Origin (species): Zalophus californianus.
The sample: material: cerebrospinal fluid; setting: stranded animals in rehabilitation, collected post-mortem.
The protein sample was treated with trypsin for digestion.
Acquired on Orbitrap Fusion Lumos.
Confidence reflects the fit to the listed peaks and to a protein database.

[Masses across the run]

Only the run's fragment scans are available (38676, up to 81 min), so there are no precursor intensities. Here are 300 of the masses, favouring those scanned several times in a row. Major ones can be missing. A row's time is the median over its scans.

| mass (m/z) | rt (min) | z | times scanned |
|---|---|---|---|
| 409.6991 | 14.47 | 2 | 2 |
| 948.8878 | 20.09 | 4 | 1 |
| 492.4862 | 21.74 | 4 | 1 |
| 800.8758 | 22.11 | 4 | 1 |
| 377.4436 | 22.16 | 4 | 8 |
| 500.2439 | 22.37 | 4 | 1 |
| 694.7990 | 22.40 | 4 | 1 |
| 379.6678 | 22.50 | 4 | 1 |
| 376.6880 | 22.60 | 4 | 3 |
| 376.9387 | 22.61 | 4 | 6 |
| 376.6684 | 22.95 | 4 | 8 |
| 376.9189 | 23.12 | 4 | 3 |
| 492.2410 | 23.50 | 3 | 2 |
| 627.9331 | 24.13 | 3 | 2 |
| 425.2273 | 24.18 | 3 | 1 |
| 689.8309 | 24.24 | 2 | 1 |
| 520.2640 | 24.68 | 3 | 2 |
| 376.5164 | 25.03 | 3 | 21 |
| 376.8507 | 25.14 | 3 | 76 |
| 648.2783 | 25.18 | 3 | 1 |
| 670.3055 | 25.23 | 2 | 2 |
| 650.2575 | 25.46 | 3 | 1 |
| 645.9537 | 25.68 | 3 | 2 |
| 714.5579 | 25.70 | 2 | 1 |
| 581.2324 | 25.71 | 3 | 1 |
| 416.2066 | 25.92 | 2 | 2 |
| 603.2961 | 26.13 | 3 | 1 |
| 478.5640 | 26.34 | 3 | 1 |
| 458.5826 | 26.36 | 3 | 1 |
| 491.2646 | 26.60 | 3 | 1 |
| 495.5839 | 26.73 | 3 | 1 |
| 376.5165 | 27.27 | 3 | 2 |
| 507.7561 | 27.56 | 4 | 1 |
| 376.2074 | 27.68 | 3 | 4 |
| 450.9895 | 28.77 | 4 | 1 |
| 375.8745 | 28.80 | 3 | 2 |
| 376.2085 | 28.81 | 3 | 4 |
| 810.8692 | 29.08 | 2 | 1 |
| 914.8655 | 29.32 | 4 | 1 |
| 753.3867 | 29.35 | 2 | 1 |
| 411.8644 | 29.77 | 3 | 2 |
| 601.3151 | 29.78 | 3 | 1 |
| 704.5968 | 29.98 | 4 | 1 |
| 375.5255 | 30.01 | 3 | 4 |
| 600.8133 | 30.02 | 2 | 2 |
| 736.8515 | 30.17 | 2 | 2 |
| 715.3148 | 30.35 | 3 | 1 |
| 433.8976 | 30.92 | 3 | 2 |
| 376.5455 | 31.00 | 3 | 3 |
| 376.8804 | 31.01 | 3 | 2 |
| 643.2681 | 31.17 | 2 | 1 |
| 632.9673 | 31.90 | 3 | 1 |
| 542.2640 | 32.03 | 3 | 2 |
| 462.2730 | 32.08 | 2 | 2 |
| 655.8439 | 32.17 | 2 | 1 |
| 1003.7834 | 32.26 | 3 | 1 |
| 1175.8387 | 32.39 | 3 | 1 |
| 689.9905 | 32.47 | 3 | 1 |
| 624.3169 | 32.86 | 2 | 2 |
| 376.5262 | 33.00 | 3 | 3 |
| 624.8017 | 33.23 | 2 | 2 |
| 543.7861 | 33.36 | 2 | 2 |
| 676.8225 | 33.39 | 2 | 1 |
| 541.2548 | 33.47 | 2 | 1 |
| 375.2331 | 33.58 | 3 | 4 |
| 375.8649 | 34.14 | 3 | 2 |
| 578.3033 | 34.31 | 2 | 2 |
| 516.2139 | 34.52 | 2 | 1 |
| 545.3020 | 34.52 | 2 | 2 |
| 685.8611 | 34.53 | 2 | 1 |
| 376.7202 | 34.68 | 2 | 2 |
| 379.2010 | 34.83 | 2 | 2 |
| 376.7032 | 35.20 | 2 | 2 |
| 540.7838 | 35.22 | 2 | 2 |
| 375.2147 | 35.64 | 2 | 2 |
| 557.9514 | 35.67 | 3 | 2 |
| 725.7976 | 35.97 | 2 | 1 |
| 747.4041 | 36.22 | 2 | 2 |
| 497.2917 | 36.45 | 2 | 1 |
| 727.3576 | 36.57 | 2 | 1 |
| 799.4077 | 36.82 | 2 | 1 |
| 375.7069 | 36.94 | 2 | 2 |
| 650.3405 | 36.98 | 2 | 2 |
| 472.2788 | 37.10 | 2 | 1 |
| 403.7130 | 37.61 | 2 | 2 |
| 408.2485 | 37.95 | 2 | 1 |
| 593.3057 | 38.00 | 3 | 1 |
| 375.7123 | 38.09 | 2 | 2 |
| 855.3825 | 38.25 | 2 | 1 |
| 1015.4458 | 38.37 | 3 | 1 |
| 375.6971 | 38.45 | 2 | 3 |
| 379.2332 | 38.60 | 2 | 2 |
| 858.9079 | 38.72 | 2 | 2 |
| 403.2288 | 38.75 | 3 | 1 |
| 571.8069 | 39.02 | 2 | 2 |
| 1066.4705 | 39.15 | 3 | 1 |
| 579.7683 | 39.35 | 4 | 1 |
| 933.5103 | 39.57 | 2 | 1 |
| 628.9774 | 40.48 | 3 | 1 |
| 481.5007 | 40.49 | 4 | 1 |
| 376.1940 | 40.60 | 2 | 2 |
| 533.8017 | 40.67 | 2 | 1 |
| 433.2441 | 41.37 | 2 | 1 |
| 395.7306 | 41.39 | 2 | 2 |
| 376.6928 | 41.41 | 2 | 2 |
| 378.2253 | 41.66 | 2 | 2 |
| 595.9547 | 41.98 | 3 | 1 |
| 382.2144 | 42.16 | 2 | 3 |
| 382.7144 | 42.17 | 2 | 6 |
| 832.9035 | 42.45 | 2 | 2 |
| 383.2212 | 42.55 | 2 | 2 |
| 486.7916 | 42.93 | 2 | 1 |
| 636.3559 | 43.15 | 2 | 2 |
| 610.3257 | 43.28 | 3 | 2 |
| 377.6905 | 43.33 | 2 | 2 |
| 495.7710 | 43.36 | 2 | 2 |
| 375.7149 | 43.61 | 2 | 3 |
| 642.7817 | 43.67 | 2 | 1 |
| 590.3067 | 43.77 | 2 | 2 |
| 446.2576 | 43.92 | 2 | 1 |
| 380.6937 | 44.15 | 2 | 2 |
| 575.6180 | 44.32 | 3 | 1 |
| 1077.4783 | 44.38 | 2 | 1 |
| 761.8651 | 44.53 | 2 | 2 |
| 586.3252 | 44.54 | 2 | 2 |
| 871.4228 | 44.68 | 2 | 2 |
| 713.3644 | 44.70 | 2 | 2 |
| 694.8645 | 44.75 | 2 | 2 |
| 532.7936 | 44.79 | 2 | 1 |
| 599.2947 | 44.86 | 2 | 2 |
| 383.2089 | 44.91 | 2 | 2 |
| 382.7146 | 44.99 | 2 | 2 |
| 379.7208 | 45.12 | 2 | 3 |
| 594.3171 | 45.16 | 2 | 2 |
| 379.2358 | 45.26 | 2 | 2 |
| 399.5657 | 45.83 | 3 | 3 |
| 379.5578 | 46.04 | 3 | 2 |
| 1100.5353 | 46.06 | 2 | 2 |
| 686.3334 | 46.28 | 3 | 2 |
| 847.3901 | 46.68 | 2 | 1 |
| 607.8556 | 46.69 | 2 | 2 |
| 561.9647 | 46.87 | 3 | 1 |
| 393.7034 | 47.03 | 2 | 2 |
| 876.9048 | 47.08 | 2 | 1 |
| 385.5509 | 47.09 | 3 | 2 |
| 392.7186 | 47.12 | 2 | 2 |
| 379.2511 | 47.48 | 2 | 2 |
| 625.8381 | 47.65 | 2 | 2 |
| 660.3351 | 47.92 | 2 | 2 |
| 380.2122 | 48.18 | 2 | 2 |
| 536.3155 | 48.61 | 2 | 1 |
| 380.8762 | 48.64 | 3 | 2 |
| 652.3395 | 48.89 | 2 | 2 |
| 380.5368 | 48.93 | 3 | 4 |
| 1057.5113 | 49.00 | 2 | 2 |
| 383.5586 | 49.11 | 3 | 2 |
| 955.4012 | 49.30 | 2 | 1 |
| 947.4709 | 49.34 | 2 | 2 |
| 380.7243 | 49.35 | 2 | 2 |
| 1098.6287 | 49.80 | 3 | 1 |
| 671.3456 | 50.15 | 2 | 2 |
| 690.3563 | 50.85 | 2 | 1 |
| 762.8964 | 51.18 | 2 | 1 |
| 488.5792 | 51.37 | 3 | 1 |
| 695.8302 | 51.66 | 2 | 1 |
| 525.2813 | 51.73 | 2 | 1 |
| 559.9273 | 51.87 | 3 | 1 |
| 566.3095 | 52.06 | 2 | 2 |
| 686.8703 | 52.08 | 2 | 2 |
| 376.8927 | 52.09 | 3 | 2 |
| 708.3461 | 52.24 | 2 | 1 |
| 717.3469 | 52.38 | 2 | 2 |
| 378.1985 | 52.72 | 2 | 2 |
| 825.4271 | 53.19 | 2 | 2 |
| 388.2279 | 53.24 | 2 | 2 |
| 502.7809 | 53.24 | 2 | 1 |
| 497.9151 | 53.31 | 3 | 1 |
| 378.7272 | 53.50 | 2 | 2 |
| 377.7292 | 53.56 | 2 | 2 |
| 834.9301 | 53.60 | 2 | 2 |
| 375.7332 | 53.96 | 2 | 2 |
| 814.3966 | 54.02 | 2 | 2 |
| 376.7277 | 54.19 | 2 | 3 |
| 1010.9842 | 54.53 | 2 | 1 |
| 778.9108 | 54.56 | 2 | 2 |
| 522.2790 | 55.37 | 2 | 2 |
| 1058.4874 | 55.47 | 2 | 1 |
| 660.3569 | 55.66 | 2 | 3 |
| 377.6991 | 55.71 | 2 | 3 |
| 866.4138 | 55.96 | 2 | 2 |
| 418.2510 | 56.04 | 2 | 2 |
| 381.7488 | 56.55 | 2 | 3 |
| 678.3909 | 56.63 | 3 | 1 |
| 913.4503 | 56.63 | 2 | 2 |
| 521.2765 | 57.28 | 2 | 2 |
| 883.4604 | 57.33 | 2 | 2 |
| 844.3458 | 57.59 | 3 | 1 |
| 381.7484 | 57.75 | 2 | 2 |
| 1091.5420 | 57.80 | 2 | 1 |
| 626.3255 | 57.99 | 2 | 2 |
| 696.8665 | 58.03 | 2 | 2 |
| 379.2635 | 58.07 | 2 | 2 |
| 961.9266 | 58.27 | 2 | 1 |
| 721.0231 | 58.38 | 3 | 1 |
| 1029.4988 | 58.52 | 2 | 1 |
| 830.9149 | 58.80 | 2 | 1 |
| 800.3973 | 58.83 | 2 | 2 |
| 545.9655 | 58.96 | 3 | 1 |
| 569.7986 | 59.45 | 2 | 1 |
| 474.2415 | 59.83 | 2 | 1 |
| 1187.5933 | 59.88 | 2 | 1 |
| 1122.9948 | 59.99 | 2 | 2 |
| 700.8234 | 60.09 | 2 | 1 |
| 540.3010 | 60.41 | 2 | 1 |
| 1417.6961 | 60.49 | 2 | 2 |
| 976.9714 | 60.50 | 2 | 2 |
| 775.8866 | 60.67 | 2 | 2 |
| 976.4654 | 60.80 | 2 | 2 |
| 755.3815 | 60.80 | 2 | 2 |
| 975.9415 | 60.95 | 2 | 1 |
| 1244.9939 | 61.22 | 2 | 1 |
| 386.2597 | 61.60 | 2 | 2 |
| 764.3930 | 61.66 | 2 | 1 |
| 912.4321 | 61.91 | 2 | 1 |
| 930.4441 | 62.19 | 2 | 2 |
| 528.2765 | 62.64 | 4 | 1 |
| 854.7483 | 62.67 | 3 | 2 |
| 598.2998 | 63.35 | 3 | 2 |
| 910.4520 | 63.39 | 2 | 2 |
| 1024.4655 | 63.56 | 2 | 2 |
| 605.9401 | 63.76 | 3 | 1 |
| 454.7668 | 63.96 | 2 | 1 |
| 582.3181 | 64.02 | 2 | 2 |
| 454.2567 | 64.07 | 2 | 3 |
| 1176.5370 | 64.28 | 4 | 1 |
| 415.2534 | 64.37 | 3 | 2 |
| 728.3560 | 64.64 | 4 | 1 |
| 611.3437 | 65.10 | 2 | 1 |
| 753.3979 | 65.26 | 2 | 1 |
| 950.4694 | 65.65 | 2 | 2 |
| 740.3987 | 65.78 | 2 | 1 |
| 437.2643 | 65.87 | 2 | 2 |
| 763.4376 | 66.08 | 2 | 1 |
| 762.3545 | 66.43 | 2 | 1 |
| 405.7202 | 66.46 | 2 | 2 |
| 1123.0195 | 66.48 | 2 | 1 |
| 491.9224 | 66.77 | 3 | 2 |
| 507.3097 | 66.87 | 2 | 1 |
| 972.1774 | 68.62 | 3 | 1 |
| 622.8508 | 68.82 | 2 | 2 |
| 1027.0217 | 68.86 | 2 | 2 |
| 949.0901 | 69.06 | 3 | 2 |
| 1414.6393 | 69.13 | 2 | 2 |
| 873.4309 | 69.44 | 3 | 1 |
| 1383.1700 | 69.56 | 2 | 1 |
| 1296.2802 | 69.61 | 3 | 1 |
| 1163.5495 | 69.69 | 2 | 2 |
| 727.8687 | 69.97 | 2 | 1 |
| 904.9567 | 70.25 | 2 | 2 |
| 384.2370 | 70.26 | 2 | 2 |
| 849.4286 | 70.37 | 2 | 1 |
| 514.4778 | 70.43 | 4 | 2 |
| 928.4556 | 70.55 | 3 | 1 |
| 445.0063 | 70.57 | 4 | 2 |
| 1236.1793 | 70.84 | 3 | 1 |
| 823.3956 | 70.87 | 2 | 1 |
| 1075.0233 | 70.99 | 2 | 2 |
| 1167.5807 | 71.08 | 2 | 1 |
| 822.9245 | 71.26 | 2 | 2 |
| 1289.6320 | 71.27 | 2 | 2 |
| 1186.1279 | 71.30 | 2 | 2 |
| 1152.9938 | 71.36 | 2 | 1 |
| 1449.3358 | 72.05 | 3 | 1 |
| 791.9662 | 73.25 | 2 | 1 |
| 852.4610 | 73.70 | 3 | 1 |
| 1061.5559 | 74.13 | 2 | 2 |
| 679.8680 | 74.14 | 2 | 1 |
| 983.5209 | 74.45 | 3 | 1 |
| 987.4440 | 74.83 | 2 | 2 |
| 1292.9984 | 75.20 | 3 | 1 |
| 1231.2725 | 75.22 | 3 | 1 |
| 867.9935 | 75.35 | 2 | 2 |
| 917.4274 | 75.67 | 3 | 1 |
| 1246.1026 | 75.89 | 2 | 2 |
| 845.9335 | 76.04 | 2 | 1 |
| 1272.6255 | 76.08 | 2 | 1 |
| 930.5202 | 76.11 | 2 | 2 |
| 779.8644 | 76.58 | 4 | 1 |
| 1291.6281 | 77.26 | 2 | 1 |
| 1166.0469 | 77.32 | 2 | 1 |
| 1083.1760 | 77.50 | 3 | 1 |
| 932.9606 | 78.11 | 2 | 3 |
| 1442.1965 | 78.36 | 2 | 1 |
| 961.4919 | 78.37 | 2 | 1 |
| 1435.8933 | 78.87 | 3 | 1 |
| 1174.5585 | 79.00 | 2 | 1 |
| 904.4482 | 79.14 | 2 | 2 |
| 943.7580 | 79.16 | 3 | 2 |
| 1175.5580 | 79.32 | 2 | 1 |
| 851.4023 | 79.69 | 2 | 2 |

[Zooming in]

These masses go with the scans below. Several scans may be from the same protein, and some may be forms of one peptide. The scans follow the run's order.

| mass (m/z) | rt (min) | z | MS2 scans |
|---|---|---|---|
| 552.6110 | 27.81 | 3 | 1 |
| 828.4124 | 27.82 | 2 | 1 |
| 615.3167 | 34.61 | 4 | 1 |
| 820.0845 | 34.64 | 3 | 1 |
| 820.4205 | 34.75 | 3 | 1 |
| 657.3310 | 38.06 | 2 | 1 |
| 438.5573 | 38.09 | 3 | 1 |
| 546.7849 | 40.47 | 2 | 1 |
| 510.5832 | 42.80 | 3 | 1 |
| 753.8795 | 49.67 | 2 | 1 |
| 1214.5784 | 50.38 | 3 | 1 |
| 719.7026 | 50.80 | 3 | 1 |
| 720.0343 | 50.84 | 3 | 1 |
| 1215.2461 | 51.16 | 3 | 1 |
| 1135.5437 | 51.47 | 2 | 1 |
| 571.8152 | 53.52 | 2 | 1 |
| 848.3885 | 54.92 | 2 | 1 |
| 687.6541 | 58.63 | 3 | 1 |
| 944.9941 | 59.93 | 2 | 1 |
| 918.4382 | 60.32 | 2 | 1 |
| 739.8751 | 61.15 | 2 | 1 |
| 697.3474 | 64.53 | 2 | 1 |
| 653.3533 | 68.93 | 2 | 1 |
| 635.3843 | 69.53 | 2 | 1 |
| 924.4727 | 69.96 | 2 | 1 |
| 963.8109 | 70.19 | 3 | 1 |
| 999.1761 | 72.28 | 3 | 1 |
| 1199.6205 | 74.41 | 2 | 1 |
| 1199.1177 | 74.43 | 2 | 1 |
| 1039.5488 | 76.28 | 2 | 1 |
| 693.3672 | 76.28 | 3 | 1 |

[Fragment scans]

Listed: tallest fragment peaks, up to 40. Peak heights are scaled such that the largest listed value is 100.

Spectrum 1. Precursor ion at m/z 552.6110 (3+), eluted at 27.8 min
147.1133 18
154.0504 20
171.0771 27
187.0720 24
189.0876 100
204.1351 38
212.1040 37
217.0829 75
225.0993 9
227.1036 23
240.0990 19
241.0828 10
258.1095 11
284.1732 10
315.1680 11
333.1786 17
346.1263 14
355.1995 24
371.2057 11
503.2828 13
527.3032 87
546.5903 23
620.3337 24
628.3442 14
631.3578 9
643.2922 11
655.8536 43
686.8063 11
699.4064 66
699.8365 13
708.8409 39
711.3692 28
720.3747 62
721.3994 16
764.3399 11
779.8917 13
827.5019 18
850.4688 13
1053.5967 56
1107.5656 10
Peak identities:
y1: 147.1133
y2: 204.1351
y3: 333.1786
y5: 503.2828
y7: 699.4064
y8: 827.5019
y10: 1053.5967
y10++: 527.3032
y12++: 620.3337
y13++: 655.8536
y14++: 720.3747
b2: 217.0829
b3: 346.1263
y3-H2O: 315.1680
y14-H2O++: 711.3692
a2: 189.0876
internal GE: 187.0720
internal EP: 227.1036
internal EAG-H2O: 240.0990
internal EAG: 258.1095
internal PEK: 355.1995
Plausible peptides:
* SEEAGEPEKPVAVEGK | very high, 99%
From: Reticulon (RTN1, A0A6P9FED9)

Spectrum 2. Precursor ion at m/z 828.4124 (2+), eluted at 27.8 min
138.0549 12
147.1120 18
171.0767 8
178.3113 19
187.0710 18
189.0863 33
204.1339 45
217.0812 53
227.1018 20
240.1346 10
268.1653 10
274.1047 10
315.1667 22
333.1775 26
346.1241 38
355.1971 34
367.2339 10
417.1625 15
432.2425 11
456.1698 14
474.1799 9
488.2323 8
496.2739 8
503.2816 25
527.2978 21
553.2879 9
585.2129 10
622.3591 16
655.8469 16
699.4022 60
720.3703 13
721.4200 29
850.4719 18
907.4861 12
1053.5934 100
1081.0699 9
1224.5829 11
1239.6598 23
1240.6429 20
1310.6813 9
The same neutral mass as scan 1, at another charge and at about the same time. Shared peaks include scan 1's y2, y3, y5, y7, y10, y10++, y13++ and y14++.
Peak identities:
y1: 147.1120
y2: 204.1339
y3: 333.1775
y4: 432.2425
y5: 503.2816
y7: 699.4022
y10: 1053.5934
y10++: 527.2978
y12: 1239.6598
y13: 1310.6813
y13++: 655.8469
y14++: 720.3703
b2: 217.0812
b3: 346.1241
b4: 417.1625
b5: 474.1799
b12: 1224.5829
y3-H2O: 315.1667
b5-H2O: 456.1698
b6-H2O: 585.2129
a2: 189.0863
internal GE: 187.0710
internal EP: 227.1018
internal PVA: 268.1653
internal PEK: 355.1971
internal PVAV: 367.2339
internal PVAVE: 496.2739
internal PEKPVA: 622.3591
Plausible peptides:
* SEEAGEPEKPVAVEGK | very high, 99%
From: Reticulon (RTN1, A0A6P9FED9)

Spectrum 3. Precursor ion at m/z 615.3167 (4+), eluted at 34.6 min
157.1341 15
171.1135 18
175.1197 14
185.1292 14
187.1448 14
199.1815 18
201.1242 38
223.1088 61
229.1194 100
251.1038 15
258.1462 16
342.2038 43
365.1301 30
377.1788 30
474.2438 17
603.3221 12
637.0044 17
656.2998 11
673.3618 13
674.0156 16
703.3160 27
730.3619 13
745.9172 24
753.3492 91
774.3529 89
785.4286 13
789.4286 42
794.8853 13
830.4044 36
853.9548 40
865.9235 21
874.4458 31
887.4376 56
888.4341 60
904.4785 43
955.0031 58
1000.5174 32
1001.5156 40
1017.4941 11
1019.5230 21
Peak identities:
y7: 785.4286
y14++: 745.9172
y15++: 789.4286
y16++: 853.9548
y17++: 904.4785
y17+++: 603.3221
y18++: 955.0031
y18+++: 637.0044
y19++: 1019.5230
b2: 171.1135
b3: 258.1462
y2-NH3: 201.1242
Plausible peptides:
* GLSYETTESPRPAGQVANRPEAK | high, 90%
From: Reticulon (RTN1, A0A6P9FED9)

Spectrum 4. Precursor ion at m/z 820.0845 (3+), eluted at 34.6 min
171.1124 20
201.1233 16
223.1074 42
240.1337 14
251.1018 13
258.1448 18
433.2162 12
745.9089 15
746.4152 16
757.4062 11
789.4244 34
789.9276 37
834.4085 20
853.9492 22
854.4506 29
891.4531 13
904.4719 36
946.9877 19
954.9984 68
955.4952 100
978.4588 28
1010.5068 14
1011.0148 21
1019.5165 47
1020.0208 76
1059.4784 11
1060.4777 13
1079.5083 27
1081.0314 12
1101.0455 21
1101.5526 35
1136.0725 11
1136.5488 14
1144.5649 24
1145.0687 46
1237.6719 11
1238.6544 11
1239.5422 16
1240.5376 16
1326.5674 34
Same neutral mass as scan 3, in a different charge state and at about the same time. The peaks in common include scan 3's b2, b3, y14++, y15++, y16++, y17++, y18++ and y19++.
Peak identities:
y12: 1237.6719
y14++: 745.9089
y15++: 789.4244
y16++: 853.9492
y17++: 904.4719
y18++: 954.9984
y19++: 1019.5165
y20++: 1101.0455
y21++: 1144.5649
b2: 171.1124
b3: 258.1448
y2-NH3: 201.1233
y19-H2O++: 1010.5068
y19-NH3++: 1011.0148
b3-H2O: 240.1337
y14++ M+1: 746.4152
y15++ M+1: 789.9276
y16++ M+1: 854.4506
y18++ M+1: 955.4952
y19++ M+1: 1020.0208
y20++ M+1: 1101.5526
y21++ M+1: 1145.0687
Plausible peptides:
* GLSYETTESPRPAGQVANRPEAK | high, 90%
From: Reticulon (RTN1, A0A6P9FED9)

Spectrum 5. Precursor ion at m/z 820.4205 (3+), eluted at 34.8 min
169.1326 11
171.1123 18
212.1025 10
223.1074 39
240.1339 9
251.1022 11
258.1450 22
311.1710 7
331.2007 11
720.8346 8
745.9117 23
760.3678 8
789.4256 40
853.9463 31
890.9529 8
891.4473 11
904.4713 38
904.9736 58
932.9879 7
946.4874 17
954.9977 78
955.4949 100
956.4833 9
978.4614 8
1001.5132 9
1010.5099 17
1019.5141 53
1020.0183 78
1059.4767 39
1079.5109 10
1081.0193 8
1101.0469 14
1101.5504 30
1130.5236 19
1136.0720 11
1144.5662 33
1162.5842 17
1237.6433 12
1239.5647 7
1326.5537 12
Peak identities:
y14++: 745.9117
y15++: 789.4256
y16++: 853.9463
y17++: 904.4713
y18++: 954.9977
y19++: 1019.5141
y20++: 1101.0469
y21++: 1144.5662
b2: 171.1123
b3: 258.1450
y18-NH3++: 946.4874
y19-H2O++: 1010.5099
b3-H2O: 240.1339
internal SY-CO: 223.1074
internal SY: 251.1022
y17++ M+1: 904.9736
y18++ M+1: 955.4949
y19++ M+1: 1020.0183
y20++ M+1: 1101.5504
Plausible peptides:
* GLSYETTESPRPAGQVANRPEAK as its M+1 isotope | high, 90%
From: Reticulon (RTN1, A0A6P9FED9)

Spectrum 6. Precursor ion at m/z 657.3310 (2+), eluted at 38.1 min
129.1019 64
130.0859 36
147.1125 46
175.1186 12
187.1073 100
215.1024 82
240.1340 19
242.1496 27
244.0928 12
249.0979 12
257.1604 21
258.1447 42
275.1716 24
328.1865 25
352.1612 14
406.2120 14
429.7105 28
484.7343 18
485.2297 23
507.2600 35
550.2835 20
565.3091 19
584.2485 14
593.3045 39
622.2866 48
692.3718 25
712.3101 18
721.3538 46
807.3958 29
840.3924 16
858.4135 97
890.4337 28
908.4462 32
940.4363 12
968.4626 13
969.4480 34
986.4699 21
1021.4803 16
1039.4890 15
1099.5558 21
Peak identities:
y1: 147.1125
y2: 275.1716
y3: 406.2120
y4: 507.2600
y5: 622.2866
y6: 721.3538
y7: 858.4135
y7++: 429.7105
y8: 986.4699
y9: 1099.5558
y9++: 550.2835
b2: 215.1024
b3: 328.1865
b5: 593.3045
b6: 692.3718
b7: 807.3958
b8: 908.4462
b9: 1039.4890
y1-H2O: 129.1019
y1-NH3: 130.0859
y2-H2O: 257.1604
y2-NH3: 258.1447
y8-H2O: 968.4626
y8-NH3: 969.4480
y8-H2O++: 484.7343
y8-NH3++: 485.2297
b8-H2O: 890.4337
b9-H2O: 1021.4803
a2: 187.1073
a5: 565.3091
internal LQ: 242.1496
internal HVD: 352.1612
Plausible peptides:
* DVLQHVDTMQK | very high, 99%
From: Monoglyceride lipase (MGLL, A0A6J2C5B6)

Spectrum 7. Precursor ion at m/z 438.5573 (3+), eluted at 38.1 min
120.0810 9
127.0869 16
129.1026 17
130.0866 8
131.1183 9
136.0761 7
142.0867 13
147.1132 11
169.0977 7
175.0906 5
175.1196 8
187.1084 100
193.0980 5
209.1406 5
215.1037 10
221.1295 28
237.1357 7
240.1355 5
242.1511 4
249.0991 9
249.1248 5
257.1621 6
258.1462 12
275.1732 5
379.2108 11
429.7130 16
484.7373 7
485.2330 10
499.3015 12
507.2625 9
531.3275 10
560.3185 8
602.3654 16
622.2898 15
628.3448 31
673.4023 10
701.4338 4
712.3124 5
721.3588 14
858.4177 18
The same neutral mass as scan 6, in a different charge state and at about the same time. Shared peaks include scan 6's b2, y1, y2, y4, y5, y6, y7 and y7++.
Peak identities:
y1: 147.1132
y2: 275.1732
y4: 507.2625
y5: 622.2898
y6: 721.3588
y7: 858.4177
y7++: 429.7130
b2: 215.1037
y1-H2O: 129.1026
y1-NH3: 130.0866
y2-H2O: 257.1621
y2-NH3: 258.1462
y8-H2O++: 484.7373
y8-NH3++: 485.2330
a2: 187.1084
internal HV-CO: 209.1406
internal HV: 237.1357
internal LQ: 242.1511
internal LQH: 379.2108
Plausible peptides:
* DVLQHVDTMQK | very high, 99%
From: Monoglyceride lipase (MGLL, A0A6J2C5B6)

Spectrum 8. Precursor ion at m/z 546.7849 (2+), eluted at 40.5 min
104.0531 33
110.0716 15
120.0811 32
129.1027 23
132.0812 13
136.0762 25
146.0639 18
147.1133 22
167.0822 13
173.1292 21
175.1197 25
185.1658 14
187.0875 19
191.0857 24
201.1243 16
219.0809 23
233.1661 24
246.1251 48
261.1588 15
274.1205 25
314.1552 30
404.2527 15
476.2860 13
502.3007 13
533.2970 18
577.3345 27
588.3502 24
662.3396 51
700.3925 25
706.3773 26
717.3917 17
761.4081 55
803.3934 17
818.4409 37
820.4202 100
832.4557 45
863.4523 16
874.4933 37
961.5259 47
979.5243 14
Peak identities:
y1: 147.1133
y4: 404.2527
y5: 533.2970
y6: 662.3396
y7: 761.4081
y8: 874.4933
y9: 961.5259
b2: 219.0809
y1-H2O: 129.1027
b3-H2O: 314.1552
a2: 191.0857
immonium M: 104.0531
Plausible peptides:
* MSLVEEGTVK | very high, 99%
From: Alpha-1,4 glucan phosphorylase (PYGM, A0A6J2BUP2)

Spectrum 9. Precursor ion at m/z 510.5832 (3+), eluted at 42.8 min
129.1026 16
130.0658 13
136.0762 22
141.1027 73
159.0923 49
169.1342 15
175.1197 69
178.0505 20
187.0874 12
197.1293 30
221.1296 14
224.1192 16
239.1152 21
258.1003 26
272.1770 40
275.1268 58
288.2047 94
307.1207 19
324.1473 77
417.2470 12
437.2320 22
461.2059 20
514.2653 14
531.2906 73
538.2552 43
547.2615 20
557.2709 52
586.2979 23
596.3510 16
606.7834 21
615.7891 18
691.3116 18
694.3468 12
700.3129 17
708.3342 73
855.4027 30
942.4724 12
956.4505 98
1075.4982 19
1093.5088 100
Peak identities: -
Plausible peptides: no confident match

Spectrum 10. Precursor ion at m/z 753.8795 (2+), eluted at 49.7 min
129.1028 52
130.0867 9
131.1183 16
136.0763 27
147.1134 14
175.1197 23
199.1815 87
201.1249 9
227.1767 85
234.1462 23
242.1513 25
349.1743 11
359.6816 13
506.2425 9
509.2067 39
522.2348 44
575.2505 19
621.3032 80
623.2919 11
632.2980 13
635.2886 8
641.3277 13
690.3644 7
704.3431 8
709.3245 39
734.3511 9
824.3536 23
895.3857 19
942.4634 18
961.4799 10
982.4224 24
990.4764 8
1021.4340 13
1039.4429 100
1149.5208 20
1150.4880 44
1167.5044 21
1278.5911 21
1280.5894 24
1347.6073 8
Peak identities:
y1: 147.1134
y2: 234.1462
y3: 349.1743
y4: 509.2067
y6: 709.3245
y7: 824.3536
y8: 895.3857
y9: 982.4224
y10: 1039.4429
y11: 1167.5044
y12: 1280.5894
b2: 227.1767
y1-H2O: 129.1028
y1-NH3: 130.0867
y10-H2O: 1021.4340
y11-H2O++: 575.2505
a2: 199.1815
internal SL: 201.1249
internal LQ: 242.1513
Plausible peptides:
* LLLQGSADSLC[Carbamidomethyl]DSK | very high, 99%
From: Monoglyceride lipase (MGLL, A0A6J2C5B6)

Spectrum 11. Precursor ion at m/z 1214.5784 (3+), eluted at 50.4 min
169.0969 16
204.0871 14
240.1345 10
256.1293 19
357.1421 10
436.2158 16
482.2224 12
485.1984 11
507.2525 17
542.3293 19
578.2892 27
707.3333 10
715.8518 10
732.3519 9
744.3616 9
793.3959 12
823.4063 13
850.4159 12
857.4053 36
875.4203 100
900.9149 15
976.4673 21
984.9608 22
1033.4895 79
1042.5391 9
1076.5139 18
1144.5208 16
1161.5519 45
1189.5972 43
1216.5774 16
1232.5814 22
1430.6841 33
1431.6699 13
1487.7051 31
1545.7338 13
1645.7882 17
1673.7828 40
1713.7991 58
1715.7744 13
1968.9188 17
Peak identities:
y4: 436.2158
y5: 507.2525
y6: 578.2892
y7: 707.3333
y9: 875.4203
y10: 976.4673
y11: 1033.4895
y12: 1161.5519
y13: 1232.5814
y16: 1487.7051
y16++: 744.3616
y18: 1713.7991
y18++: 857.4053
y19++: 900.9149
y21: 1968.9188
y21++: 984.9608
b8: 793.3959
b9: 850.4159
b11: 1076.5139
b12: 1189.5972
b15: 1430.6841
b15++: 715.8518
b16: 1545.7338
b18: 1673.7828
y12-NH3: 1144.5208
a18: 1645.7882
internal PA: 169.0969
internal PAA: 240.1345
internal TGP: 256.1293
internal PSGD: 357.1421
internal PASPE: 482.2224
internal PSGDGA: 485.1984
Plausible peptides:
* FPAAAPHTGPELPSGDGAPASPEGPTAQGTPAEAASSSR | very high, 99%
From: Reticulon (RTN1, A0A6P9FED9)

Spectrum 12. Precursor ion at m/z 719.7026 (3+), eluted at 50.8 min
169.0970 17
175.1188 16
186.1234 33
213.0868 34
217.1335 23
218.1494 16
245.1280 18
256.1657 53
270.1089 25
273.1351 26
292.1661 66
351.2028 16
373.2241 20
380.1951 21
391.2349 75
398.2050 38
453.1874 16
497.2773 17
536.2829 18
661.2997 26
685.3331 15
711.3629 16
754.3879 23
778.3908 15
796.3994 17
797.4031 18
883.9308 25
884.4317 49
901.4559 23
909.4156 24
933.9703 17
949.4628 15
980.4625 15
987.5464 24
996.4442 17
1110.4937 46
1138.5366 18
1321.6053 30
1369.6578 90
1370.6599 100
Peak identities:
y3: 351.2028
y5: 536.2829
y7: 754.3879
y8: 901.4559
y12: 1369.6578
y12++: 685.3331
y16++: 883.9308
b2: 292.1661
b3: 391.2349
y8-NH3: 884.4317
b3-H2O: 373.2241
internal PDG: 270.1089
internal PDGK: 398.2050
y12 M+1: 1370.6599
Plausible peptides:
* YKVPDGKPENQFAFNAGFK | high, 90%
From: inorganic diphosphatase (PPA1, A0A6J2D8Q5)

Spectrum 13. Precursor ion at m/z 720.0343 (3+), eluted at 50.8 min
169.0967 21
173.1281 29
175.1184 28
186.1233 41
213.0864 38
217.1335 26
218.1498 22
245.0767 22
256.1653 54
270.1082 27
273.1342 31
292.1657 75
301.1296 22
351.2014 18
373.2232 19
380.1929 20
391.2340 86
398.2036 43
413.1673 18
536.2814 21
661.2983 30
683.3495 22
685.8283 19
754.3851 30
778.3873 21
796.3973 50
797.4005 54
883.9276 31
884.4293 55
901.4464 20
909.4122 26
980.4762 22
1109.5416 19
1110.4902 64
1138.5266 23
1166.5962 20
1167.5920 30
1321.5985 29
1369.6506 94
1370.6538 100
Peak identities:
y3: 351.2014
y5: 536.2814
y6: 683.3495
y7: 754.3851
y8: 901.4464
y12: 1369.6506
y16++: 883.9276
b2: 292.1657
b3: 391.2340
y8-NH3: 884.4293
b3-H2O: 373.2232
internal PDG: 270.1082
internal PDGK: 398.2036
y12 M+1: 1370.6538
Plausible peptides:
* YKVPDGKPENQFAFNAGFK as its M+1 isotope | high, 85%
From: inorganic diphosphatase (PPA1, A0A6J2D8Q5)

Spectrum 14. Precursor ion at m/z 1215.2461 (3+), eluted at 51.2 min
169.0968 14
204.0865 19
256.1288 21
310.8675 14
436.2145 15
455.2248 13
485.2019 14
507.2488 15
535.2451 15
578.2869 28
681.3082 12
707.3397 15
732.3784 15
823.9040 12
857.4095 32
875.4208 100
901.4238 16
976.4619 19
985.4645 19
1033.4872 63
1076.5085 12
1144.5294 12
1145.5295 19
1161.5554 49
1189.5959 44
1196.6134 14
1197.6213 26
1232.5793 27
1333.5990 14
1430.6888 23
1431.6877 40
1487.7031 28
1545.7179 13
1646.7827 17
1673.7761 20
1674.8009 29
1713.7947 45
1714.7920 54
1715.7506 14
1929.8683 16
Peak identities:
y4: 436.2145
y5: 507.2488
y6: 578.2869
y7: 707.3397
y9: 875.4208
y10: 976.4619
y11: 1033.4872
y12: 1161.5554
y13: 1232.5793
y16: 1487.7031
y18: 1713.7947
y18++: 857.4095
b11: 1076.5085
b12: 1189.5959
b15: 1430.6888
b16: 1545.7179
b18: 1673.7761
y12-NH3: 1144.5294
internal PA: 169.0968
internal TGP: 256.1288
internal PTAQG: 455.2248
y12-NH3 M+1: 1145.5295
b15 M+1: 1431.6877
y18 M+1: 1714.7920
Plausible peptides:
* FPAAAPHTGPELPSGDGAPASPEGPTAQGTPAEAASSSR as its M+2 isotope | high, 90%
From: Reticulon (RTN1, A0A6P9FED9)

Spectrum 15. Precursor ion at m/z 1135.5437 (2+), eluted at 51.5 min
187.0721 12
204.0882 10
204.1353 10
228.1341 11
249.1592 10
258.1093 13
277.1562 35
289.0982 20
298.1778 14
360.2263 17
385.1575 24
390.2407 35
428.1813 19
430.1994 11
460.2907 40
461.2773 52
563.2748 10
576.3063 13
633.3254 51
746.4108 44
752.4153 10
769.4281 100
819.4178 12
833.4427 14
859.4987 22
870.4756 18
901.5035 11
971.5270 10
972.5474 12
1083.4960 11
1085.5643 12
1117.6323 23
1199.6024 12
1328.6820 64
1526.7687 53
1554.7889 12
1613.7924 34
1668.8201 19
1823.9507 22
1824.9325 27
Peak identities:
y9: 901.5035
y10: 972.5474
y14: 1328.6820
y16: 1554.7889
y18: 1668.8201
b3-H2O: 385.1575
Plausible peptides:
* ELC[Carbamidomethyl]QAGGPEPGSDAGEAGELVVK | low, 60%
From: Retinol dehydrogenase 14 (RDH14, A0A6J2FFS3), if the peptide is right
Probable second peptide in the scan: DAATSPISPTENNTTPPDALTR [z=2] - b2 187.0721, b3 258.1093, y4 460.2907, y7 769.4281, y8 870.4756, y9 971.5270, y10 1085.5643, y14 1526.7687, y15 1613.7924

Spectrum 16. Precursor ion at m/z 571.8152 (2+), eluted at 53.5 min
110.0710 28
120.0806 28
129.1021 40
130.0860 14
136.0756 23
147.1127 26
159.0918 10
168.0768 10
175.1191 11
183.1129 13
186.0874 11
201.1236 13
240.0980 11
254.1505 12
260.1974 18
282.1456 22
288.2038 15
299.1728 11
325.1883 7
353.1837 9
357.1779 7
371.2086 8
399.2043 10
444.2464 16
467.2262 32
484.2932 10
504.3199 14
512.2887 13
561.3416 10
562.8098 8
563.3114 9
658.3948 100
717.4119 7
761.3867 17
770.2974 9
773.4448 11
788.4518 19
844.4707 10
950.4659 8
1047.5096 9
Peak identities:
y1: 147.1127
y2: 260.1974
y4: 504.3199
y5: 561.3416
y6: 658.3948
b2: 186.0874
b3: 299.1728
y1-H2O: 129.1021
y1-NH3: 130.0860
b2-H2O: 168.0768
b3-NH3: 282.1456
b4-NH3: 353.1837
b5-H2O: 467.2262
prec-H2O++: 562.8098
internal GLAD: 357.1779
internal PGPF: 399.2043
internal PGPFL: 512.2887
immonium F: 120.0806
prec-H2O++ M+1: 563.3114
Plausible peptides:
* QGLADPGPFLK | very high, 99%
From: Reticulon (RTN1, A0A6P9FED9)

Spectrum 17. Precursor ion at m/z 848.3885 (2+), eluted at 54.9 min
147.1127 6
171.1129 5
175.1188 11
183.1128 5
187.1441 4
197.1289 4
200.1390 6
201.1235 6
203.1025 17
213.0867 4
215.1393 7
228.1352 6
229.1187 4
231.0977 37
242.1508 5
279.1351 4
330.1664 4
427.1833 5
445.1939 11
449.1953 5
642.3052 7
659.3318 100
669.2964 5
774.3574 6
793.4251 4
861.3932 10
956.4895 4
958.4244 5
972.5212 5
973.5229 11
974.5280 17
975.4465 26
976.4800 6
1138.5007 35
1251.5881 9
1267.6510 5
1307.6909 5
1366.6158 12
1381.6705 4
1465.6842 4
Peak identities:
y1: 175.1188
y3: 449.1953
y5: 659.3318
y6: 774.3574
y7: 861.3932
y8: 975.4465
y9: 1138.5007
y10: 1251.5881
y11: 1366.6158
y12: 1465.6842
b2: 231.0977
b3: 330.1664
b4: 445.1939
y5-NH3: 642.3052
b2-H2O: 213.0867
b4-H2O: 427.1833
a2: 203.1025
internal LN-CO: 200.1390
internal EV-CO: 201.1235
internal LN: 228.1352
internal EV: 229.1187
Plausible peptides:
* TEVDLYNSDPLNC[Carbamidomethyl]R | very high, 99%
From: Monoglyceride lipase (MGLL, A0A6J2C5B6)

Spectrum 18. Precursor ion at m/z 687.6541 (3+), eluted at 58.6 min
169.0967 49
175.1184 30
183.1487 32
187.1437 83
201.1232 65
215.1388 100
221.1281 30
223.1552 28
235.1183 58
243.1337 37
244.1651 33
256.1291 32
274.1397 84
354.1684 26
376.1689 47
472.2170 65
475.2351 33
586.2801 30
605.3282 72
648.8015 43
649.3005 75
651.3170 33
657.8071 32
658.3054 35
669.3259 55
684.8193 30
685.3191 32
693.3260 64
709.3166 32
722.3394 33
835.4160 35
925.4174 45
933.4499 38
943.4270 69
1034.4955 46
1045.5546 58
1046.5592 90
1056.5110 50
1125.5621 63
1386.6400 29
Peak identities:
y3: 274.1397
b2: 235.1183
b8: 943.4270
b8++: 472.2170
b9: 1056.5110
b12++: 657.8071
b13++: 693.3260
y3-H2O: 256.1291
b3-H2O: 354.1684
b8-H2O: 925.4174
b12-H2O++: 648.8015
b12-NH3++: 649.3005
b13-NH3++: 684.8193
b12++ M+1: 658.3054
b13-NH3++ M+1: 685.3191
Plausible peptides:
* HPHDIIDDINSGALEC[Carbamidomethyl]PAS | high, 90%
From: Large ribosomal subunit protein uL11 (RPL12, A0A6J2EPD3)

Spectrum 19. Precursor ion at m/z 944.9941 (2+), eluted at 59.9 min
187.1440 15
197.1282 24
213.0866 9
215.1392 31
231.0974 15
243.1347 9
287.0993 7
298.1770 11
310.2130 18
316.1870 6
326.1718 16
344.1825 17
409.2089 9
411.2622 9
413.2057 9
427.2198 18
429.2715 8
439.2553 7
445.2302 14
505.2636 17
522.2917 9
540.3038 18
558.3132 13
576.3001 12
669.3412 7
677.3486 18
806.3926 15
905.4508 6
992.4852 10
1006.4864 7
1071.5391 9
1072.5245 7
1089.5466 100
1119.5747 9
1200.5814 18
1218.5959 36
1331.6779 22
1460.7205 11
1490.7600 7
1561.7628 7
Peak identities:
y4: 505.2636
y5: 576.3001
y6: 677.3486
y7: 806.3926
y8: 905.4508
y9: 992.4852
y10: 1089.5466
y11: 1218.5959
y12: 1331.6779
y13: 1460.7205
y14: 1561.7628
b2: 215.1392
b4: 429.2715
b5: 558.3132
y10-H2O: 1071.5391
y10-NH3: 1072.5245
y11-H2O: 1200.5814
b2-H2O: 197.1282
b3-H2O: 310.2130
b4-H2O: 411.2622
b5-H2O: 540.3038
a2: 187.1440
internal TE-H2O: 213.0866
internal TE: 231.0974
internal EI: 243.1347
internal TLT-H2O: 298.1770
internal TLT: 316.1870
internal LTE-H2O: 326.1718
internal LTE: 344.1825
internal EPSV: 413.2057
internal IEPS: 427.2198
internal TLTE: 445.2302
Plausible peptides:
* ITLTEIEPSVETATQEK | very high, 99%
From: Reticulon (RTN1, A0A6P9FED9)

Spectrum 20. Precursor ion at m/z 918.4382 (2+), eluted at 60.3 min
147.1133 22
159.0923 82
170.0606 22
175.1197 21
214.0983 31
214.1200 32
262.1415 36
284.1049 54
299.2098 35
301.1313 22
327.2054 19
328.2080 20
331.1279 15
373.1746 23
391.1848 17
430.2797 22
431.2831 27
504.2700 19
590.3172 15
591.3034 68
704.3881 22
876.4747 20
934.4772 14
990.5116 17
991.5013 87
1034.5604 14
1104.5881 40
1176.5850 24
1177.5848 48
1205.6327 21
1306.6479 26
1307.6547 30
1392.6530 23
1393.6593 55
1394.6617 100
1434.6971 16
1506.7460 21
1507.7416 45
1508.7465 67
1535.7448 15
Peak identities:
y1: 147.1133
y2: 262.1415
y3: 391.1848
y4: 504.2700
y5: 591.3034
y6: 704.3881
y8: 934.4772
y9: 991.5013
y10: 1104.5881
y11: 1205.6327
y13: 1434.6971
y14: 1535.7448
b2: 301.1313
y3-H2O: 373.1746
b2-NH3: 284.1049
internal NTD: 331.1279
immonium W: 159.0923
Plausible peptides:
* WNTDNTLGTEISLEN[Deamidated]K | very high, 99%
From: Non-selective voltage-gated ion channel VDAC3 (VDAC3, A0A6J2DJU3)

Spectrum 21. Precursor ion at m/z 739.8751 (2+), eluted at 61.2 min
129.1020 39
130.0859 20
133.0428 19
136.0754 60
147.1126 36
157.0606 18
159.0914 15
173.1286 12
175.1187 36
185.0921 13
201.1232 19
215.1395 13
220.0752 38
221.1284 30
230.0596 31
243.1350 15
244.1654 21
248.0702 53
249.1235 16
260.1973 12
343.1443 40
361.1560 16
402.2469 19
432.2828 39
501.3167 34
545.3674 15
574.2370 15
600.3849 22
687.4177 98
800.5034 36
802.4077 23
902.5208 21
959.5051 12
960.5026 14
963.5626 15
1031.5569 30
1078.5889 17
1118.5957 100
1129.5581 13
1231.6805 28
Peak identities:
y1: 147.1126
y2: 260.1973
y4: 432.2828
y5: 545.3674
y8: 902.5208
y9: 1031.5569
y10: 1118.5957
y11: 1231.6805
b2: 248.0702
b3: 361.1560
y1-H2O: 129.1020
y1-NH3: 130.0859
b2-H2O: 230.0596
b3-H2O: 343.1443
a1: 133.0428
a2: 220.0752
internal SI-CO: 173.1286
internal SI: 201.1232
internal IT: 215.1395
internal EL: 243.1350
Plausible peptides:
* C[Carbamidomethyl]SISEDELITAIK | very high, 99%
From: Reticulon (RTN1, A0A6P9FED9)

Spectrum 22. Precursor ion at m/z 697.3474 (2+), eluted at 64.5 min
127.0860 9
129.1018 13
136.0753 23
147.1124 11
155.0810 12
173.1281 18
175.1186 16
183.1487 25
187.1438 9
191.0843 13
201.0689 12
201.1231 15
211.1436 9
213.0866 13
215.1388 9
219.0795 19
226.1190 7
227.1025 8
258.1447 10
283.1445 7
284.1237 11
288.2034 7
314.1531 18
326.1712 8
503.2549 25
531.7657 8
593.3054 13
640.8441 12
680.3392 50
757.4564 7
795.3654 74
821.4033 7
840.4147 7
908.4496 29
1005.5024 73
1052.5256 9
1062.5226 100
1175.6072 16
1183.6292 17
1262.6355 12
Peak identities:
y1: 175.1186
y5: 593.3054
y6: 680.3392
y7: 795.3654
y8: 908.4496
y9: 1005.5024
y9++: 503.2549
y10: 1062.5226
y10++: 531.7657
y11: 1175.6072
y12: 1262.6355
b2: 219.0795
b2-H2O: 201.0689
b3-H2O: 314.1531
a2: 191.0843
internal GP-CO: 127.0860
internal GP: 155.0810
internal SL-CO: 173.1281
internal PI-CO: 183.1487
internal SL: 201.1231
internal PI: 211.1436
internal SLG: 258.1447
internal PID: 326.1712
Plausible peptides:
* MSLGPIDSSMLSR | very high, 99%
From: Monoglyceride lipase (MGLL, A0A6J2C5B6)

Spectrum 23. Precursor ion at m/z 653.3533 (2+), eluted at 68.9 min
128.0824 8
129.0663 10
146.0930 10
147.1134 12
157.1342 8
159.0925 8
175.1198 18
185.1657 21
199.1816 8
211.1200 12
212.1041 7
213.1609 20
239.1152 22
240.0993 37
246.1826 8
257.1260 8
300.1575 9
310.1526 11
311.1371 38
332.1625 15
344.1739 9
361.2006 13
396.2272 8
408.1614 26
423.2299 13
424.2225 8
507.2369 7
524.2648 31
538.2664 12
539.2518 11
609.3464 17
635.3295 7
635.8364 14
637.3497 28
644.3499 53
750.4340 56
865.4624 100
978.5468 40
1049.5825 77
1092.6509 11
Peak identities:
y1: 175.1198
y2: 361.2006
y3: 524.2648
y4: 637.3497
y5: 750.4340
y6: 865.4624
y7: 978.5468
y8: 1049.5825
b2: 257.1260
y2-NH3: 344.1739
y3-NH3: 507.2369
b2-H2O: 239.1152
b2-NH3: 240.0993
b3-H2O: 310.1526
b3-NH3: 311.1371
b4-NH3: 424.2225
b5-H2O: 538.2664
b5-NH3: 539.2518
prec-H2O++: 644.3499
internal AID: 300.1575
immonium W: 159.0925
Plausible peptides:
* QQAIDLLYWR | very high, 99%
From: Reticulon (RTN1, A0A6P9FED9)

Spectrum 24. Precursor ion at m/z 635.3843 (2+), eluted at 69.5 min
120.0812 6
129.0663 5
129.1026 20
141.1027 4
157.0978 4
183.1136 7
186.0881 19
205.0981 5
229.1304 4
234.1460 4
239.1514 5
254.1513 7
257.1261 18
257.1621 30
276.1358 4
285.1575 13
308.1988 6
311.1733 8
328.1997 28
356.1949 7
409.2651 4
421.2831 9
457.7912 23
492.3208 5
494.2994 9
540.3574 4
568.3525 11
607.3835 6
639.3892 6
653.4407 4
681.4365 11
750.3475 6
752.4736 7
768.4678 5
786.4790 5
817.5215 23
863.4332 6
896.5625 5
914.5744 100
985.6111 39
Peak identities:
y2: 234.1460
y4: 494.2994
y5: 607.3835
y7: 817.5215
y7++: 409.2651
y8: 914.5744
y8++: 457.7912
y9: 985.6111
b2: 129.0663
b3: 186.0881
b4: 285.1575
b5: 356.1949
y1-H2O: 129.1026
y8-H2O: 896.5625
a4: 257.1621
a5: 328.1997
internal GV: 157.0978
internal PPL: 308.1988
internal PPLL: 421.2831
internal PPLLF: 568.3525
internal PPLLFL: 681.4365
immonium F: 120.0812
Plausible peptides:
* GAGVAPPLLFLSK | very high, 99%
From: Reticulon (RTN1, A0A6P9FED9)

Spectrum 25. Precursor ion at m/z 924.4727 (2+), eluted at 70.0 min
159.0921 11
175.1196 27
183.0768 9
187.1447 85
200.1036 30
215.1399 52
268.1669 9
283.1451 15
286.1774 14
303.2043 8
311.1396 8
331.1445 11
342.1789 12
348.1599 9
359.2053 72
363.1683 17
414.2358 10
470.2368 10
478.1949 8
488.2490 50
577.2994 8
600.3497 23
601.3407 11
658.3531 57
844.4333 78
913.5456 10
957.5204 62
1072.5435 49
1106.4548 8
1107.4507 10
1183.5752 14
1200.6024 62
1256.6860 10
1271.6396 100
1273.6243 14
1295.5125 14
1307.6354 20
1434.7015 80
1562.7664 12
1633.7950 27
Peak identities:
y1: 175.1196
y3: 359.2053
y4: 488.2490
y6: 658.3531
y7: 844.4333
y8: 957.5204
y9: 1072.5435
y10: 1200.6024
y11: 1271.6396
y12: 1434.7015
y13: 1562.7664
y14: 1633.7950
b2: 215.1399
b3: 286.1774
b4: 414.2358
b5: 577.2994
y3-NH3: 342.1789
y4-H2O: 470.2368
y10-NH3: 1183.5752
b3-H2O: 268.1669
a2: 187.1447
internal AQ: 200.1036
internal AQY: 363.1683
internal YAQD: 478.1949
immonium W: 159.0921
Plausible peptides:
* TIAQYAQDIWGIEPSR | very high, 99%
From: Alpha-1,4 glucan phosphorylase (PYGM, A0A6J2BUP2)

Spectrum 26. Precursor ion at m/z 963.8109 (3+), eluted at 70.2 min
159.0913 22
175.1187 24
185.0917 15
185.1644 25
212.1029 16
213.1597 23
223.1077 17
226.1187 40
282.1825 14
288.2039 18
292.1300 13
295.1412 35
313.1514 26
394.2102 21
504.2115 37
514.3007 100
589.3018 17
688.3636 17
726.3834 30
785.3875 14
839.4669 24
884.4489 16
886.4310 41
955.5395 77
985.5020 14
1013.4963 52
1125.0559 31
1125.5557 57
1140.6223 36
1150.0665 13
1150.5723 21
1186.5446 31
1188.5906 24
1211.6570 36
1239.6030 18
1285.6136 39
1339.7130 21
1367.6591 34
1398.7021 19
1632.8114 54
Peak identities:
y1: 175.1187
y7: 886.4310
y10: 1186.5446
y11: 1285.6136
y12: 1398.7021
y14: 1632.8114
y19++: 1125.0559
b2-H2O: 212.1029
b11-H2O: 1239.6030
internal PQS-H2O: 295.1412
internal PQS: 313.1514
internal PYQD: 504.2115
y19++ M+1: 1125.5557
Plausible peptides:
* QTPQSVPYQDLPHLVNADGQYLFCR | high, 90%
From: Monoglyceride lipase (MGLL, A0A6J2C5B6)

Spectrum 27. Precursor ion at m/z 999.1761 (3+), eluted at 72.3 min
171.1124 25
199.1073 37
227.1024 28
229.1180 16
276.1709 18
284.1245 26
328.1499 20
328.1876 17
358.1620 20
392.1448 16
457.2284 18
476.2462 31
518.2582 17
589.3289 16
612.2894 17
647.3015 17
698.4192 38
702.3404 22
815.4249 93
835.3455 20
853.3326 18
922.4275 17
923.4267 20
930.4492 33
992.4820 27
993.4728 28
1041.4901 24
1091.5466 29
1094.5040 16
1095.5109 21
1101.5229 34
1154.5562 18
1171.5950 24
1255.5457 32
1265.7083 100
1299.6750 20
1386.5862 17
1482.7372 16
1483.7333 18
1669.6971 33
Peak identities:
y4: 476.2462
y5: 589.3289
y7: 815.4249
y8: 930.4492
y10: 1171.5950
b2: 171.1124
b11: 1154.5562
y9-NH3: 1041.4901
b8-H2O: 923.4267
b12-H2O++: 612.2894
internal VEE: 358.1620
Plausible peptides:
* IGDYVQQHGGVSLVEELLQDPELSQNK | high, 90%
From: Histidine--tRNA ligase, cytoplasmic (HARS1, A0A6J2E4H5)

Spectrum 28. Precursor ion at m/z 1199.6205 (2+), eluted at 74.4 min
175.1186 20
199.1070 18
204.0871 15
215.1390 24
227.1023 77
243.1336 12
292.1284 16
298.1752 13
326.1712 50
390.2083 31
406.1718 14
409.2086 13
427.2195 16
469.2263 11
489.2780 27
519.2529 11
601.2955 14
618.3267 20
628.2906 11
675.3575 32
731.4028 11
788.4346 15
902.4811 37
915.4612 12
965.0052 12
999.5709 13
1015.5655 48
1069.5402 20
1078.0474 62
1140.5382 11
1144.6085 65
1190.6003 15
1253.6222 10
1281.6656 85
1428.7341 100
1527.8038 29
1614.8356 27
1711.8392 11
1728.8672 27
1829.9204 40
Peak identities:
y1: 175.1186
y3: 390.2083
y4: 489.2780
y5: 675.3575
y6: 788.4346
y7: 902.4811
y8: 1015.5655
y9: 1144.6085
y10: 1281.6656
y11: 1428.7341
y12: 1527.8038
y13: 1614.8356
y14: 1728.8672
y15: 1829.9204
y15++: 915.4612
y16++: 965.0052
y18++: 1078.0474
b2: 243.1336
b4: 469.2263
b11: 1253.6222
y14-NH3: 1711.8392
y18-NH3++: 1069.5402
a2: 215.1390
prec-NH3++: 1190.6003
internal PE-CO: 199.1070
internal PE: 227.1023
internal PEV: 326.1712
internal PEVT: 427.2195
internal PEVTNS: 628.2906
Plausible peptides:
* ELPEVTNSVFHEINLWVSQR as its M+1 isotope | very high, 99%
From: Monoglyceride lipase (MGLL, A0A6J2C5B6)

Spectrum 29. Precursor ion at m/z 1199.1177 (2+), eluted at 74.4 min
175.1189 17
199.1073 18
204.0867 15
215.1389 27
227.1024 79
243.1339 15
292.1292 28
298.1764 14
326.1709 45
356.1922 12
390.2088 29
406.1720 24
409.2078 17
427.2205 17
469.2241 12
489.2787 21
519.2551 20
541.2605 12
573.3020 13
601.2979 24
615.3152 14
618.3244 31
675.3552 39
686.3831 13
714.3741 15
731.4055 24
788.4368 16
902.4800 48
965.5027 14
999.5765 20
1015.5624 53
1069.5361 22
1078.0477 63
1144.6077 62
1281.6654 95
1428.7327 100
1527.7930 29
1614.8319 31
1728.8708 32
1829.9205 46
Peak identities:
y1: 175.1189
y3: 390.2088
y4: 489.2787
y5: 675.3552
y6: 788.4368
y7: 902.4800
y8: 1015.5624
y9: 1144.6077
y10: 1281.6654
y11: 1428.7327
y12: 1527.7930
y13: 1614.8319
y14: 1728.8708
y15: 1829.9205
y18++: 1078.0477
b2: 243.1339
b4: 469.2241
y18-NH3++: 1069.5361
a2: 215.1389
internal PE-CO: 199.1073
internal PE: 227.1024
internal PEV: 326.1709
internal PEVT: 427.2205
internal PEVTN: 541.2605
Plausible peptides:
* ELPEVTNSVFHEINLWVSQR | very high, 99%
From: Monoglyceride lipase (MGLL, A0A6J2C5B6)

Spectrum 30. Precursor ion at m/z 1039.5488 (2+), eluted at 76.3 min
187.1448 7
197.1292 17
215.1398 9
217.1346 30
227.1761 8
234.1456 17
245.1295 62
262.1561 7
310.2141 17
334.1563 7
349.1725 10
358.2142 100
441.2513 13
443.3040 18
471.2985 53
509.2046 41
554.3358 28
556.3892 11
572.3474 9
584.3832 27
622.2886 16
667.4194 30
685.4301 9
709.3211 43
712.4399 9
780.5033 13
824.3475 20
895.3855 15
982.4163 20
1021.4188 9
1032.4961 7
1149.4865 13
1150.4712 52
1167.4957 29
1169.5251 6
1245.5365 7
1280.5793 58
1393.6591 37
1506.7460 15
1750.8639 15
Against scan 10, the neutral mass is about 571.34 Da heavier. Shared peaks include that scan's y3, y4, y6, y7, y8, y9, y11 and y12.
Peak identities:
y2: 234.1456
y3: 349.1725
y4: 509.2046
y5: 622.2886
y6: 709.3211
y7: 824.3475
y8: 895.3855
y9: 982.4163
y11: 1167.4957
y12: 1280.5793
y13: 1393.6591
y14: 1506.7460
y16: 1750.8639
b2: 215.1398
b5: 572.3474
b6: 685.4301
y10-H2O: 1021.4188
y11-H2O: 1149.4865
y11-NH3: 1150.4712
b2-H2O: 197.1292
b3-H2O: 310.2141
b5-H2O: 554.3358
b6-H2O: 667.4194
b7-H2O: 780.5033
a2: 187.1448
internal PF-CO: 217.1346
internal LL: 227.1761
internal PF: 245.1295
internal LPF: 358.2142
internal LPFL: 471.2985
internal PFLLL: 584.3832
internal PFLLLQ: 712.4399
Plausible peptides:
* LTLPFLLLQGSADSLC[Carbamidomethyl]DSK | very high, 99%
From: Monoglyceride lipase (MGLL, A0A6J2C5B6)

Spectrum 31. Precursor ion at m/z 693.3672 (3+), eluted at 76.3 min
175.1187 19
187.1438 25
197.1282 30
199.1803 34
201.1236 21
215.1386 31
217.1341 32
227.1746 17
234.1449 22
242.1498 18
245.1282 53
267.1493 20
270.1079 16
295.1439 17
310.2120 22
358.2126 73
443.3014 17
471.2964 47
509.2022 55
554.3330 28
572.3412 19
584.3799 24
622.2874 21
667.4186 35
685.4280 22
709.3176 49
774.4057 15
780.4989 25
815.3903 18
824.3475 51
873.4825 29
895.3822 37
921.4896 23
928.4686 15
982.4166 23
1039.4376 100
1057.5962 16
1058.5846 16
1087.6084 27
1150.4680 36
Same neutral mass as scan 30, at another charge and at about the same time. Shared peaks include that scan's b6, y2, y4, y5, y6, y7, y8 and y9.
Peak identities:
y2: 234.1449
y4: 509.2022
y5: 622.2874
y6: 709.3176
y7: 824.3475
y8: 895.3822
y9: 982.4166
y10: 1039.4376
b2: 215.1386
b5: 572.3412
b6: 685.4280
y11-NH3: 1150.4680
b2-H2O: 197.1282
b3-H2O: 310.2120
b5-H2O: 554.3330
b6-H2O: 667.4186
b7-H2O: 780.4989
a2: 187.1438
internal LL-CO: 199.1803
internal SL: 201.1236
internal PF-CO: 217.1341
internal LL: 227.1746
internal LQ: 242.1498
internal PF: 245.1282
internal LPF: 358.2126
internal LPFL: 471.2964
internal PFLLL: 584.3799
Plausible peptides:
* LTLPFLLLQGSADSLC[Carbamidomethyl]DSK | very high, 99%
From: Monoglyceride lipase (MGLL, A0A6J2C5B6)

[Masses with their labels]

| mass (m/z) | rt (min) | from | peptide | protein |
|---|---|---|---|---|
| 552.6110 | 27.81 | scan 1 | SEEAGEPEKPVAVEGK | RTN1 |
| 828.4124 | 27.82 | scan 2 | SEEAGEPEKPVAVEGK | RTN1 |
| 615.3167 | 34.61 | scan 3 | GLSYETTESPRPAGQVANRPEAK | RTN1 |
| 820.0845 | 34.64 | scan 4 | GLSYETTESPRPAGQVANRPEAK | RTN1 |
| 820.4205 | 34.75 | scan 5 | GLSYETTESPRPAGQVANRPEAK as its M+1 isotope | RTN1 |
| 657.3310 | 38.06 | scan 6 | DVLQHVDTMQK | MGLL |
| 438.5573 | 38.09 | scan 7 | DVLQHVDTMQK | MGLL |
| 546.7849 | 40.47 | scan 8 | MSLVEEGTVK | PYGM |
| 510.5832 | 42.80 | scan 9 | no label | - |
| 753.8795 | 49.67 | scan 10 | LLLQGSADSLC[Carbamidomethyl]DSK | MGLL |
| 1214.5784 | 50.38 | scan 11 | FPAAAPHTGPELPSGDGAPASPEGPTAQGTPAEAASSSR | RTN1 |
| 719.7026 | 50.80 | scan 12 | YKVPDGKPENQFAFNAGFK | PPA1 |
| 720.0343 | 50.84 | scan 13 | YKVPDGKPENQFAFNAGFK as its M+1 isotope | PPA1 |
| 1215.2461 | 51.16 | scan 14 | FPAAAPHTGPELPSGDGAPASPEGPTAQGTPAEAASSSR as its M+2 isotope | RTN1 |
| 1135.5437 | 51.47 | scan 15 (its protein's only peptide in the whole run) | ELC[Carbamidomethyl]QAGGPEPGSDAGEAGELVVK (uncertain) | RDH14, if the peptide is right (rests on one peptide) |
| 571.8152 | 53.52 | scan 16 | QGLADPGPFLK | RTN1 |
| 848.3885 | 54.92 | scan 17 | TEVDLYNSDPLNC[Carbamidomethyl]R | MGLL |
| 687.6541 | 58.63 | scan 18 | HPHDIIDDINSGALEC[Carbamidomethyl]PAS | RPL12 |
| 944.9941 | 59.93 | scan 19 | ITLTEIEPSVETATQEK | RTN1 |
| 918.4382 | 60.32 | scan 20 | WNTDNTLGTEISLEN[Deamidated]K | VDAC3 |
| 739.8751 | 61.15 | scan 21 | C[Carbamidomethyl]SISEDELITAIK | RTN1 |
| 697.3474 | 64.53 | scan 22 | MSLGPIDSSMLSR | MGLL |
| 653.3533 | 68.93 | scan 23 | QQAIDLLYWR | RTN1 |
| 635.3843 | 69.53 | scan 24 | GAGVAPPLLFLSK | RTN1 |
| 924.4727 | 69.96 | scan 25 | TIAQYAQDIWGIEPSR | PYGM |
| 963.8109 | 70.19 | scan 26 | QTPQSVPYQDLPHLVNADGQYLFCR | MGLL |
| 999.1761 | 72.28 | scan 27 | IGDYVQQHGGVSLVEELLQDPELSQNK | HARS1 |
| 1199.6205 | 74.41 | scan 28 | ELPEVTNSVFHEINLWVSQR as its M+1 isotope | MGLL |
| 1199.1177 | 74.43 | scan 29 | ELPEVTNSVFHEINLWVSQR | MGLL |
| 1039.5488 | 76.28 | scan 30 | LTLPFLLLQGSADSLC[Carbamidomethyl]DSK | MGLL |
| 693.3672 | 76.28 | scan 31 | LTLPFLLLQGSADSLC[Carbamidomethyl]DSK | MGLL |

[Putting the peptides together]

- Scans 1, 2, 3, 4, 5, 11, 14, 16, 19, 21, 23 and 24: 8 peptides of Reticulon (RTN1, A0A6P9FED9). These scans cover residues 233-248, 283-299, 349-361, 365-387, 514-563 and 575-597 of its 777 residues.
- Scans 6, 7, 10, 17, 22, 26, 28, 29, 30 and 31: 7 peptides of Monoglyceride lipase (MGLL, A0A6J2C5B6). These scans cover residues 52-76, 142-152, 217-229, 232-245, 270-288 and 317-336 of its 346 residues.
- Scans 8 and 25: 2 peptides of Alpha-1,4 glucan phosphorylase (PYGM, A0A6J2BUP2). These scans cover residues 429-438 and 817-832 of its 842 residues.